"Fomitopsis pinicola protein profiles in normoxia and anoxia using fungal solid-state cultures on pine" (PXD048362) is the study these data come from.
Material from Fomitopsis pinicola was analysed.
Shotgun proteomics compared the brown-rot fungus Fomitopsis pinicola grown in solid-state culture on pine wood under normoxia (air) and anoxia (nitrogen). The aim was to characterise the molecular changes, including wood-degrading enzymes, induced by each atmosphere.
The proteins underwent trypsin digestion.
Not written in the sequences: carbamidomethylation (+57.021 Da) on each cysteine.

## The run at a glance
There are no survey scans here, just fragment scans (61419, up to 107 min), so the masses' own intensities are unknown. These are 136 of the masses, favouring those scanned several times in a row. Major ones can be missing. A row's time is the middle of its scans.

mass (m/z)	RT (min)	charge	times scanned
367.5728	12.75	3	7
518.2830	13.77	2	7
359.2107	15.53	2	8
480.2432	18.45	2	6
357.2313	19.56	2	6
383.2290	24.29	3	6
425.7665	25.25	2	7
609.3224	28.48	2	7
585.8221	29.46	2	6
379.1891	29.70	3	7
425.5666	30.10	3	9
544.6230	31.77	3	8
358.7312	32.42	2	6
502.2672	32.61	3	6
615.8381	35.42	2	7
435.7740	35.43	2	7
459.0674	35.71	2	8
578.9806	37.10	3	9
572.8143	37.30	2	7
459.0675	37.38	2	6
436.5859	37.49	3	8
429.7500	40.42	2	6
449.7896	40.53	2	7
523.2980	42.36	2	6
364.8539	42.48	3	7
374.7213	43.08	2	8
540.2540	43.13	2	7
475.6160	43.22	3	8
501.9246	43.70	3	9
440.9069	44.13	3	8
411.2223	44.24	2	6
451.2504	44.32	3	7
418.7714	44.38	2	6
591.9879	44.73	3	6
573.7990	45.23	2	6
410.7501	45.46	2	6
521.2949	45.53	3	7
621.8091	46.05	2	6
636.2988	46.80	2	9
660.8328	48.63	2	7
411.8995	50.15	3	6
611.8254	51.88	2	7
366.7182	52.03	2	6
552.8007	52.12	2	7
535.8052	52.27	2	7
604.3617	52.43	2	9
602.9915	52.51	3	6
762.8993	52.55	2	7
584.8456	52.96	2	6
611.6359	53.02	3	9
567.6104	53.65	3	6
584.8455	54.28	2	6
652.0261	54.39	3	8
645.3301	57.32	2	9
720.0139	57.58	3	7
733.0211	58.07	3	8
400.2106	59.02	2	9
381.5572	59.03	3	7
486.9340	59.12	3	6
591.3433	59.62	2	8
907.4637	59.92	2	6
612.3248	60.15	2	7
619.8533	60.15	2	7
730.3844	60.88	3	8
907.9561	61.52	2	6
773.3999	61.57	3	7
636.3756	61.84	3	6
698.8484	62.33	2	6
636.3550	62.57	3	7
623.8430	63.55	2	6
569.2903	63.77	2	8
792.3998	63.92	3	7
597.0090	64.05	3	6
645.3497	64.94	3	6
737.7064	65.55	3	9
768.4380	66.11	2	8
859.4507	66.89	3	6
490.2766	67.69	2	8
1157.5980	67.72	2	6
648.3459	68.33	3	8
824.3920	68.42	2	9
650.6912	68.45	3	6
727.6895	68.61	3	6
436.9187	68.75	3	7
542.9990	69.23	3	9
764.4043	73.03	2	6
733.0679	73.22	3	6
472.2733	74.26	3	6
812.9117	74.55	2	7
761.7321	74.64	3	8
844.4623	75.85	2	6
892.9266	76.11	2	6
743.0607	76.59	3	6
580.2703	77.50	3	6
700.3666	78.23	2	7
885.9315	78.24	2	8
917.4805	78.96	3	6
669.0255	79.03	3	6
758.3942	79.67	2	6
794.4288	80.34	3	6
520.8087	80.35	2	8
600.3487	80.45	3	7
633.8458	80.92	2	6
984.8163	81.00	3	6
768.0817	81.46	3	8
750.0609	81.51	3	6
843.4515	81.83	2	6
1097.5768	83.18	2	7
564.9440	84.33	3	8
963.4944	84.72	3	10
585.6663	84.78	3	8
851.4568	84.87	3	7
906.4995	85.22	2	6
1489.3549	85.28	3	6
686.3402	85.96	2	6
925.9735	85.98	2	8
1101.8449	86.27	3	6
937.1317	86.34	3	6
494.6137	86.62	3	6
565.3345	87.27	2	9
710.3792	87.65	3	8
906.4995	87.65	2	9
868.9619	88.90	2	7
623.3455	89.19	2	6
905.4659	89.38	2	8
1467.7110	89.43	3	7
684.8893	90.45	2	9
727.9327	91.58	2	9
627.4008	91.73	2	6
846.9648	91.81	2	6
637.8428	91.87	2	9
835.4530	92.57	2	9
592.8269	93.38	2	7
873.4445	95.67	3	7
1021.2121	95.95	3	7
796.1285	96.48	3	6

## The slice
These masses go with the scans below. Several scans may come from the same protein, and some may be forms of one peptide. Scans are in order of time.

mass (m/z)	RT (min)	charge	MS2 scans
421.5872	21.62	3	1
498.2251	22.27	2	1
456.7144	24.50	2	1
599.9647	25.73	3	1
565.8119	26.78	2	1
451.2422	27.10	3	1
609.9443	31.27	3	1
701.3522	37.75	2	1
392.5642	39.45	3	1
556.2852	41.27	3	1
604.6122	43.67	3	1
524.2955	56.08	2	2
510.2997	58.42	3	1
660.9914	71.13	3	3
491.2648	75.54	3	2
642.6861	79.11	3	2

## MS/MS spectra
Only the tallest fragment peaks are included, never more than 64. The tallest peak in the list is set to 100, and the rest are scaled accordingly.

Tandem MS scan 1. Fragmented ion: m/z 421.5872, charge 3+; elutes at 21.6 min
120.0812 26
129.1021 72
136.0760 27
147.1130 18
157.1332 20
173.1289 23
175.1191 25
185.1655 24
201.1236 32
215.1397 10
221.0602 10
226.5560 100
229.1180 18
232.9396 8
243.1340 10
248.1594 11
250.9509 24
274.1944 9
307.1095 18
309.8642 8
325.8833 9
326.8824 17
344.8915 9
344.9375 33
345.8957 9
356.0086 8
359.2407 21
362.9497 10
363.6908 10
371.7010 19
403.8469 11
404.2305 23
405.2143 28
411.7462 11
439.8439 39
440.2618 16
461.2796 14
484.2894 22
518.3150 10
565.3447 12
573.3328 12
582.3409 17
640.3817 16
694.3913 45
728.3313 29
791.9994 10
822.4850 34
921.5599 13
Labelled peaks:
y1-18	129.1021
immonium Y	136.0760
y1	147.1130
a2	201.1236
b2	229.1180
y6(2+)	411.7462
y7(2+)	461.2796
y4	565.3447
y9-18(2+)	573.3328
y9(2+)	582.3409
y5	694.3913
y6	822.4850
y7	921.5599
Proposed peptide: VELVKEYVRK
Assignment confidence: 99%
From: ATP citrate synthase (FOMPIDRAFT_1136654, S8F2S2, Fomitopsis schrenkii)

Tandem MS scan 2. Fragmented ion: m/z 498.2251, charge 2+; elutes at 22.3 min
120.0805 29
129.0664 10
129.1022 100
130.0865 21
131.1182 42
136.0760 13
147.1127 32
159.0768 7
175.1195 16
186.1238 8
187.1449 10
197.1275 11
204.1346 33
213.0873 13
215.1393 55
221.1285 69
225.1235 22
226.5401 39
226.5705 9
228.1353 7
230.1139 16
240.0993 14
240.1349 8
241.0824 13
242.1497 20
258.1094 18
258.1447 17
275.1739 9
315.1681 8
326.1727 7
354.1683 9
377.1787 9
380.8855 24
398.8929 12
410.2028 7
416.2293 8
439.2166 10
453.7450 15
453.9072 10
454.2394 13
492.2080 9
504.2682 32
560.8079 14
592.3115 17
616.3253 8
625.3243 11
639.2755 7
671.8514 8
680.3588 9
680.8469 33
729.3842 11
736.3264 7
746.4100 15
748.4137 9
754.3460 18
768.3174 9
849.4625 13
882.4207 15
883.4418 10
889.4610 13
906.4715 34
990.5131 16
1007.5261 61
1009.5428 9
Labelled peaks:
immonium F	120.0805
y1	175.1195
b2	228.1353
y3	377.1787
y4	492.2080
y5	639.2755
y6	768.3174
Proposed peptide: LNEFDSDR
Assignment confidence: 90%
From: Clathrin adaptor mu subunit (FOMPIDRAFT_151657, S8F7H6, Fomitopsis schrenkii)
Looks chimeric with: IQELTGTRPYQGK [z=3] - y1 147.1127, y2 204.1346, b2 242.1497, y5 592.3115, y6 748.4137, y7 849.4625, y9 1007.5261

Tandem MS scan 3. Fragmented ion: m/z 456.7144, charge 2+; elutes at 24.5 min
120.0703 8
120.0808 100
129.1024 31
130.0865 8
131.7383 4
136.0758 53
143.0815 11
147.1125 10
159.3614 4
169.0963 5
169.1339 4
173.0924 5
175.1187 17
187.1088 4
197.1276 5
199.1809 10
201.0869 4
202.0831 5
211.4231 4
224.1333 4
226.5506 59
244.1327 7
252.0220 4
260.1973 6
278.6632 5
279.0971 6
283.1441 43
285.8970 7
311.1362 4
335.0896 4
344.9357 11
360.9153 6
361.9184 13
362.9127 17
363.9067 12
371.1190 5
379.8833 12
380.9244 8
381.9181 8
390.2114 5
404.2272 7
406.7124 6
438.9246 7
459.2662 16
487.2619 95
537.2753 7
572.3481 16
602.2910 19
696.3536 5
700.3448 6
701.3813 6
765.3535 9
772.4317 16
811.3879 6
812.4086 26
Labelled peaks:
immonium F	120.0808
immonium Y	136.0758
y1	175.1187
y5(2+)	244.1327
int(YD)	279.0971
a2	283.1441
b2	311.1362
y4	390.2114
y5	487.2619
y6	602.2910
y7	765.3535
Proposed peptide: FYDPSAGR
Assignment confidence: 98%
From: Iron-sulfur clusters transporter ATM1, mitochondrial (FOMPIDRAFT_1021314, S8EMV2, Fomitopsis schrenkii)

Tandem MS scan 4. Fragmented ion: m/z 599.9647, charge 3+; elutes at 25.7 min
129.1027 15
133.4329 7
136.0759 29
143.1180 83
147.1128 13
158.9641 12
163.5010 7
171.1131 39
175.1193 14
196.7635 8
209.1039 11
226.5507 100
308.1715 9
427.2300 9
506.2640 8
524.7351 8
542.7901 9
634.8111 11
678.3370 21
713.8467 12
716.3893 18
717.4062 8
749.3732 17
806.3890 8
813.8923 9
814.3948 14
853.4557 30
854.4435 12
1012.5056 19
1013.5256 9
Labelled peaks:
a2	143.1180
b2	171.1131
y1	175.1193
int(HA)	209.1039
y7(2+)	427.2300
y11(2+)	634.8111
y12(2+)	678.3370
y13(2+)	713.8467
y6	716.3893
y14(2+)	749.3732
y15(2+)	813.8923
y15(2+) iso1	814.3948
y7	853.4557
Proposed peptide: AVEAASSEAQHAELVER at M+1
Assignment confidence: 99%
From: Uncharacterized protein (DAEQUDRAFT_729270, A0A165NQ69, Daedalea quercina)

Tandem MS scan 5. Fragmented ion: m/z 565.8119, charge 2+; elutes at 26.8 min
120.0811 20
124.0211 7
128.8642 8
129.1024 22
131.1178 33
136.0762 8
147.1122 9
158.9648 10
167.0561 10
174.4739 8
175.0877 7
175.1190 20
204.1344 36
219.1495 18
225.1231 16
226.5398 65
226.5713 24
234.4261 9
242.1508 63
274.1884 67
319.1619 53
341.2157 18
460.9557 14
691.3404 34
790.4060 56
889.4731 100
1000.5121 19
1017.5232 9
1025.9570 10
Labelled peaks:
y1	175.1190
b2-17	225.1231
b2	242.1508
y2	274.1884
b3	341.2157
y6	691.3404
y7	790.4060
y8	889.4731
y9-17	1000.5121
y9	1017.5232
Proposed peptide: IQVVSNTDVR
Assignment confidence: 99%
From: Clathrin adaptor mu subunit (FOMPIDRAFT_151657, S8F7H6, Fomitopsis schrenkii)

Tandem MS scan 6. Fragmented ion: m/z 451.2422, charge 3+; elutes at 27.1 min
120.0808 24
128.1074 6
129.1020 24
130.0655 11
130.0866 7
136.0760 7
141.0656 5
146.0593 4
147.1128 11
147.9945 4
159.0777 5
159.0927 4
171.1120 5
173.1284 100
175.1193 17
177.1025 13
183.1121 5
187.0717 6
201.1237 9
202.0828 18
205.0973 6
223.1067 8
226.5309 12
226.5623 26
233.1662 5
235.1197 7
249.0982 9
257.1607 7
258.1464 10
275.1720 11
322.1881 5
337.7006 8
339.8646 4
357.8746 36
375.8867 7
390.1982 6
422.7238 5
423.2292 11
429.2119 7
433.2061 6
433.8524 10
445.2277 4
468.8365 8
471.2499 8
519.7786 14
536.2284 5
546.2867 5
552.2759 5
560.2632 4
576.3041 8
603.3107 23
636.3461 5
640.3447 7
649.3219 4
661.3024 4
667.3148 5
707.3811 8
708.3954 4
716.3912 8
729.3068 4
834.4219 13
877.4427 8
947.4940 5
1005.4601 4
Labelled peaks:
immonium F	120.0808
y1-18	129.1020
y1-17	130.0866
y1	147.1128
a2	173.1284
b2-18	183.1121
b2	201.1237
y2-18	257.1607
b3	258.1464
y2	275.1720
y3	390.1982
y10(2+)	576.3041
b11(2+)	603.3107
y5	640.3447
y7	834.4219
y8	947.4940
Proposed peptide: SIGFIGHHLDQK
Assignment confidence: 99%
From: ATP citrate synthase (FOMPIDRAFT_1136654, S8F2S2, Fomitopsis schrenkii)

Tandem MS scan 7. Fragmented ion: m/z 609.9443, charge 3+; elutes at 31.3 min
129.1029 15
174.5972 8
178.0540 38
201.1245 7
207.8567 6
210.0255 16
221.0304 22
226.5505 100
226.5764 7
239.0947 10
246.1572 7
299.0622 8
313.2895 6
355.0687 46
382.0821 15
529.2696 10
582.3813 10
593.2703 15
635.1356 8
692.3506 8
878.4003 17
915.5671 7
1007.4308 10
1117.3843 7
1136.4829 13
Labelled peaks:
y2	246.1572
y5-64	529.2696
y5	593.2703
y6	692.3506
b8	878.4003
b9	1007.4308
b10	1136.4829
Proposed peptide: YGRLDASDEEVM[+15.9949]EAAR
Assignment confidence: 90%
From: Iron-sulfur clusters transporter ATM1, mitochondrial (FOMPIDRAFT_1021314, S8EMV2, Fomitopsis schrenkii)

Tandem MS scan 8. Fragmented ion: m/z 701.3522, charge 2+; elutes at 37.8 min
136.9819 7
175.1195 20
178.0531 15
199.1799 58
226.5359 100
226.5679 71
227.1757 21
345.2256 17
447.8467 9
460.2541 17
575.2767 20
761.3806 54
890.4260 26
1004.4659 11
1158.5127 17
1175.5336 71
Labelled peaks:
y1	175.1195
a2	199.1799
b2	227.1757
y3	345.2256
y4	460.2541
y5	575.2767
y7	761.3806
y8	890.4260
y9	1004.4659
y11-17	1158.5127
y11	1175.5336
Proposed peptide: ILGNNESVDDVAR
Assignment confidence: 99%
From: VWFA domain-containing protein (FOMPIDRAFT_1021480, S8FVH9, Fomitopsis schrenkii)

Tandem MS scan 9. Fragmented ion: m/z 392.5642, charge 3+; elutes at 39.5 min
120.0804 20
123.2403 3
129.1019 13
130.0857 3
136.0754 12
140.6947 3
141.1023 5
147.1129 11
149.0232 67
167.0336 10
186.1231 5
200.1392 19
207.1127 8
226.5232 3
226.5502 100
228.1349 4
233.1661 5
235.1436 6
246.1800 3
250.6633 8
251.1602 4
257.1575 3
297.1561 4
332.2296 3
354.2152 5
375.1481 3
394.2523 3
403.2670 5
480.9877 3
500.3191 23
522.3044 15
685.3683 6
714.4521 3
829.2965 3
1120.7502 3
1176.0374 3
Labelled peaks:
immonium F	120.0804
y1-18	129.1019
y1-17	130.0857
y1	147.1129
a2	200.1392
b2	228.1349
y5(2+)	250.6633
b3-18	297.1561
y3	332.2296
int(PAGK)	354.2152
y4	403.2670
y5	500.3191
y7	714.4521
Proposed peptide: NISFTIPAGKK
Assignment confidence: 99%
From: Iron-sulfur clusters transporter ATM1, mitochondrial (FOMPIDRAFT_1021314, S8EMV2, Fomitopsis schrenkii)

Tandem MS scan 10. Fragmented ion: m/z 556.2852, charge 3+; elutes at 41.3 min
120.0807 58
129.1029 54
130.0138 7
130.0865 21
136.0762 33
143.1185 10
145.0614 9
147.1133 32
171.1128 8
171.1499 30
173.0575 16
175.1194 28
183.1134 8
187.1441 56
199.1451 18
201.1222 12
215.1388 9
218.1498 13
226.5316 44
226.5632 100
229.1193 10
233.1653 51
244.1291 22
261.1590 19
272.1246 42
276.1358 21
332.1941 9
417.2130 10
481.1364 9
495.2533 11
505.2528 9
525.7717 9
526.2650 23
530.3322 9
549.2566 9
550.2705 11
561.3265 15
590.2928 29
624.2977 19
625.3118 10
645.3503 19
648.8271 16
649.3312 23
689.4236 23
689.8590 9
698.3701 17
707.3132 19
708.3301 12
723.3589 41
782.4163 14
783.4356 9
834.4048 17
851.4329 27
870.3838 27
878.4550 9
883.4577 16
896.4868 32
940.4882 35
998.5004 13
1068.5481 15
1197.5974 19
Labelled peaks:
a2	145.0614
b2	173.0575
y1	175.1194
a3	244.1291
b3	272.1246
y9-18(2+)	525.7717
y9-17(2+)	526.2650
y4	530.3322
y10-18(2+)	590.2928
y5	645.3503
y11(2+)	648.8271
y11(2+) iso1	649.3312
y12-17(2+)	689.8590
y12(2+)	698.3701
y6	782.4163
y7	883.4577
y8	940.4882
y9	1068.5481
y10	1197.5974
Proposed peptide: DGVVVEQGTHDELIR
Assignment confidence: 99%
From: Iron-sulfur clusters transporter ATM1, mitochondrial (FOMPIDRAFT_1021314, S8EMV2, Fomitopsis schrenkii)
Looks chimeric with: IFQVEYANK [z=2] - y1 147.1133, b2 261.1590, y3 332.1941, y5 624.2977, b7 851.4329, y8 998.5004

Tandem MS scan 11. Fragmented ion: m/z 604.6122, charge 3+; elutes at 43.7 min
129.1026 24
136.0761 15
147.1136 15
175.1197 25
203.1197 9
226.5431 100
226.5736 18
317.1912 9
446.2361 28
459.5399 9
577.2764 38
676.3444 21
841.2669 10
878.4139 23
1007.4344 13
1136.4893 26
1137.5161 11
Compared with scan 7, this peptide measures about 16.00 Da lighter. Shared peaks include that scan's b8, b9 and b10. Shifted by that mass: scan 7's y5 to 577.2764.
Labelled peaks:
immonium Y	136.0761
y1	175.1197
y3	317.1912
y4	446.2361
y5	577.2764
b6	676.3444
b8	878.4139
b9	1007.4344
b10	1136.4893
Proposed peptide: YGRLDASDEEVMEAAR
Assignment confidence: 99%
From: Iron-sulfur clusters transporter ATM1, mitochondrial (FOMPIDRAFT_1021314, S8EMV2, Fomitopsis schrenkii)

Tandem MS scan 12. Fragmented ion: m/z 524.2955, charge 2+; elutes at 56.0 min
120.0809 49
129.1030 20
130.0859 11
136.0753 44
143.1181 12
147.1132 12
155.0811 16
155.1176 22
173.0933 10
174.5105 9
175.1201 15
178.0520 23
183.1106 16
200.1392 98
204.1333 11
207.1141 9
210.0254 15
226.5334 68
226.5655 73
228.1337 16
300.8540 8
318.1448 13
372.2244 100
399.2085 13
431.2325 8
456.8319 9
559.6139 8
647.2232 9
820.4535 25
Compared with scan 9, this peptide measures about 128.09 Da lighter. Recurring here: scan 9's b2 and y1. Moved by the same mass: scan 9's y3 to 204.1333 (y2 here), y5 to 372.2244 (y4 here).
Labelled peaks:
immonium F	120.0809
y1-18	129.1030
y1-17	130.0859
y1	147.1132
a2	200.1392
y2	204.1333
b2	228.1337
y4	372.2244
y8	820.4535
Proposed peptide: NISFTIPAGK
Assignment confidence: 80%
Other candidates: none of these, probability 20%
From: Iron-sulfur clusters transporter ATM1, mitochondrial (FOMPIDRAFT_1021314, S8EMV2, Fomitopsis schrenkii), if the peptide is right

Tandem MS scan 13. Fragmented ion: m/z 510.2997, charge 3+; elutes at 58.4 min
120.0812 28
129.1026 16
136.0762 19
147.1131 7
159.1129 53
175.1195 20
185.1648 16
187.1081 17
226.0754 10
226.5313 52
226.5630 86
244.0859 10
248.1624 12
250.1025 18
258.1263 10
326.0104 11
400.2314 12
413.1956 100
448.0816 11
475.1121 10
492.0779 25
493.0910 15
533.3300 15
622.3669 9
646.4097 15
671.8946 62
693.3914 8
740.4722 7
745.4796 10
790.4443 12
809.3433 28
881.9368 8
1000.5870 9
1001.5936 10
Labelled peaks:
immonium Y	136.0762
a2	159.1129
y1	175.1195
b2	187.1081
y10(2+)	622.3669
y11(2+)	671.8946
y5	693.3914
y6	790.4443
y8	1000.5870
y8 iso1	1001.5936
Proposed peptide: SVVSRPIPLEYLR
Assignment confidence: 99%
From: Dbl homology domain-containing protein (DAEQUDRAFT_808316, A0A165TMX9, Daedalea quercina)

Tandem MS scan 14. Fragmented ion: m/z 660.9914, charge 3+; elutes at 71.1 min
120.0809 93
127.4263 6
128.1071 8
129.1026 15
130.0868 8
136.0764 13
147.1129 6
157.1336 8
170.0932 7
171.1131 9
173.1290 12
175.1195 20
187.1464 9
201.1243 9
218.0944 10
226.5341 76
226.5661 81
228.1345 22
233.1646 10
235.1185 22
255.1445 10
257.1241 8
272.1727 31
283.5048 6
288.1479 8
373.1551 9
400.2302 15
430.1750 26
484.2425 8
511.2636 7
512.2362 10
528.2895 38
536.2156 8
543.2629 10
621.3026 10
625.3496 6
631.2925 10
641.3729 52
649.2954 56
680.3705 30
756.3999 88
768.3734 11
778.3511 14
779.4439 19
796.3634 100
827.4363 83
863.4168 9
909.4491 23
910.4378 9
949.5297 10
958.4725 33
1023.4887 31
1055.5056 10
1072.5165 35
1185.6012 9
Labelled peaks:
immonium F	120.0809
y1	175.1195
int(IN)	228.1345
b2	235.1185
y2-17	255.1445
int(QQ)	257.1241
y2	272.1727
b3-18	288.1479
y3	400.2302
y4-17	511.2636
int(PADDI)	512.2362
y4	528.2895
b5	536.2156
a6	621.3026
b6-18	631.2925
y5	641.3729
b6	649.2954
y6	756.3999
b7-18	778.3511
b7	796.3634
y7	827.4363
b8	909.4491
y8	958.4725
b9	1023.4887
y9-17	1055.5056
y9	1072.5165
y10	1185.6012
Proposed peptide: HPADDIFINMADIQQPR
Assignment confidence: 99%
From: ATP citrate synthase (FOMPIDRAFT_1136654, S8F2S2, Fomitopsis schrenkii)

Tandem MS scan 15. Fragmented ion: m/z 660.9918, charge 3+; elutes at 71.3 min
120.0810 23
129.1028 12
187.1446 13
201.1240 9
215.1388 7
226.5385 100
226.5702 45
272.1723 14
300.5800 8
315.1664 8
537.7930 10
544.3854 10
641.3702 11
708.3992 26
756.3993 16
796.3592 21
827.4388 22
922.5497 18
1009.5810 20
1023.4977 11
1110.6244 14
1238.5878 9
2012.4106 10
Same precursor as scan 14 and at about the same time. Shared peaks include that scan's b7, b9, y2, y5, y6 and y7.
Labelled peaks:
immonium F	120.0810
y2	272.1723
y5	641.3702
y6	756.3993
b7	796.3592
y7	827.4388
b9	1023.4977
Proposed peptide: HPADDIFINMADIQQPR
Assignment confidence: 90%
From: ATP citrate synthase (FOMPIDRAFT_1136654, S8F2S2, Fomitopsis schrenkii)

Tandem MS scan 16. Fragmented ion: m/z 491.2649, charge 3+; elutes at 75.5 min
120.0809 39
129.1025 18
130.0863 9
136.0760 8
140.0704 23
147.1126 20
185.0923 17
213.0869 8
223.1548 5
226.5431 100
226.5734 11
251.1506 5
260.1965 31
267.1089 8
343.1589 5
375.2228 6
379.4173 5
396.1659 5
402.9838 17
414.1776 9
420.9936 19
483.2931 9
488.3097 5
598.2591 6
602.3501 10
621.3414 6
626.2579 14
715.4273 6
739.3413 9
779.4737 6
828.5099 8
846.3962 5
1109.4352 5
Labelled peaks:
immonium F	120.0809
y1-18	129.1025
y1-17	130.0863
y1	147.1126
b2-18	213.0869
y2	260.1965
int(NLD)	343.1589
y3	375.2228
int(FEH-18)	396.1659
int(FEH)	414.1776
y8(2+)	483.2931
y4	488.3097
y5	602.3501
y10(2+)	621.3414
b5-18	626.2579
y6	715.4273
b6-18	739.3413
y7	828.5099
Proposed peptide: ETFEHLLNLDLK
Assignment confidence: 99%
From: Iron-sulfur clusters transporter ATM1, mitochondrial (FOMPIDRAFT_1021314, S8EMV2, Fomitopsis schrenkii)

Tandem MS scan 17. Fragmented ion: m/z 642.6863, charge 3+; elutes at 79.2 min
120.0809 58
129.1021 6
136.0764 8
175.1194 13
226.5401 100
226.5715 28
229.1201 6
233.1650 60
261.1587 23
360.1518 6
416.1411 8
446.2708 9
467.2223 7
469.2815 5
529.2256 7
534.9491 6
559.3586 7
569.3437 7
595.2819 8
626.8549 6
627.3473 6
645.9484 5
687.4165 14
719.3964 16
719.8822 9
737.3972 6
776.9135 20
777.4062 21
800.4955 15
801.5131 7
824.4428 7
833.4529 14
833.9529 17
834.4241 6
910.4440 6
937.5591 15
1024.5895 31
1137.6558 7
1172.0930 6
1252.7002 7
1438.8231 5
Labelled peaks:
immonium F	120.0809
y1	175.1194
int(ID)	229.1201
a2	233.1650
b2	261.1587
int(DGQD)	416.1411
y4	446.2708
y8(2+)	469.2815
y5	559.3586
y10(2+)	569.3437
y11(2+)	626.8549
y6	687.4165
y13(2+)	719.3964
y14(2+)	776.9135
y7	800.4955
y15-18(2+)	824.4428
y15(2+)	833.4529
y15(2+) iso1	833.9529
y8	937.5591
y9	1024.5895
y10	1137.6558
y11	1252.7002
Proposed peptide: IFIDGQDISHIQLASLR
Assignment confidence: 99%
From: Iron-sulfur clusters transporter ATM1, mitochondrial (FOMPIDRAFT_1021314, S8EMV2, Fomitopsis schrenkii)

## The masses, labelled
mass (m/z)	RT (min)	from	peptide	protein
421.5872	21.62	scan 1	VELVKEYVRK	ATP citrate synthase (S8F2S2)
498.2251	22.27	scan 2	LNEFDSDR	Clathrin adaptor mu subunit (S8F7H6)
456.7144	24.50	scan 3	FYDPSAGR	Iron-sulfur clusters transporter ATM1, mitochondrial (S8EMV2)
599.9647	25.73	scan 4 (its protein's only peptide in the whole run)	AVEAASSEAQHAELVER at M+1	Uncharacterized protein (A0A165NQ69) (rests on one peptide)
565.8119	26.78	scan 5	IQVVSNTDVR	Clathrin adaptor mu subunit (S8F7H6)
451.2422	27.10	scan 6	SIGFIGHHLDQK	ATP citrate synthase (S8F2S2)
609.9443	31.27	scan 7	YGRLDASDEEVM[+15.9949]EAAR	Iron-sulfur clusters transporter ATM1, mitochondrial (S8EMV2)
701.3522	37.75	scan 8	ILGNNESVDDVAR	VWFA domain-containing protein (S8FVH9)
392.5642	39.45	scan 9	NISFTIPAGKK	Iron-sulfur clusters transporter ATM1, mitochondrial (S8EMV2)
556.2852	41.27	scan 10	DGVVVEQGTHDELIR	Iron-sulfur clusters transporter ATM1, mitochondrial (S8EMV2)
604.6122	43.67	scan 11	YGRLDASDEEVMEAAR	Iron-sulfur clusters transporter ATM1, mitochondrial (S8EMV2)
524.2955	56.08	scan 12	NISFTIPAGK (uncertain)	Iron-sulfur clusters transporter ATM1, mitochondrial (S8EMV2), if the peptide is right
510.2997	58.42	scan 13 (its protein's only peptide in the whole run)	SVVSRPIPLEYLR	Dbl homology domain-containing protein (A0A165TMX9) (rests on one peptide)
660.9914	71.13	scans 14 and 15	HPADDIFINMADIQQPR	ATP citrate synthase (S8F2S2)
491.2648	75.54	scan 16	ETFEHLLNLDLK	Iron-sulfur clusters transporter ATM1, mitochondrial (S8EMV2)
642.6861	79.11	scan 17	IFIDGQDISHIQLASLR	Iron-sulfur clusters transporter ATM1, mitochondrial (S8EMV2)

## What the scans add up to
- Scans 1, 6, 14 and 15: 3 peptides of ATP citrate synthase (FOMPIDRAFT_1136654, S8F2S2, Fomitopsis schrenkii). These scans cover residues 640-649, 719-730 and 739-755 of its 761 residues.
- Scans 2 and 5: 2 peptides of Clathrin adaptor mu subunit (FOMPIDRAFT_151657, S8F7H6, Fomitopsis schrenkii). These scans cover residues 34-43 and 245-252 of its 424 residues.
- Scans 3, 7, 9, 10, 11, 16 and 17: 6 peptides of Iron-sulfur clusters transporter ATM1, mitochondrial (FOMPIDRAFT_1021314, S8EMV2, Fomitopsis schrenkii). These scans cover residues 211-222, 471-481, 502-526, 549-564 and 664-678 of its 703 residues. Scan 12 may belong here too.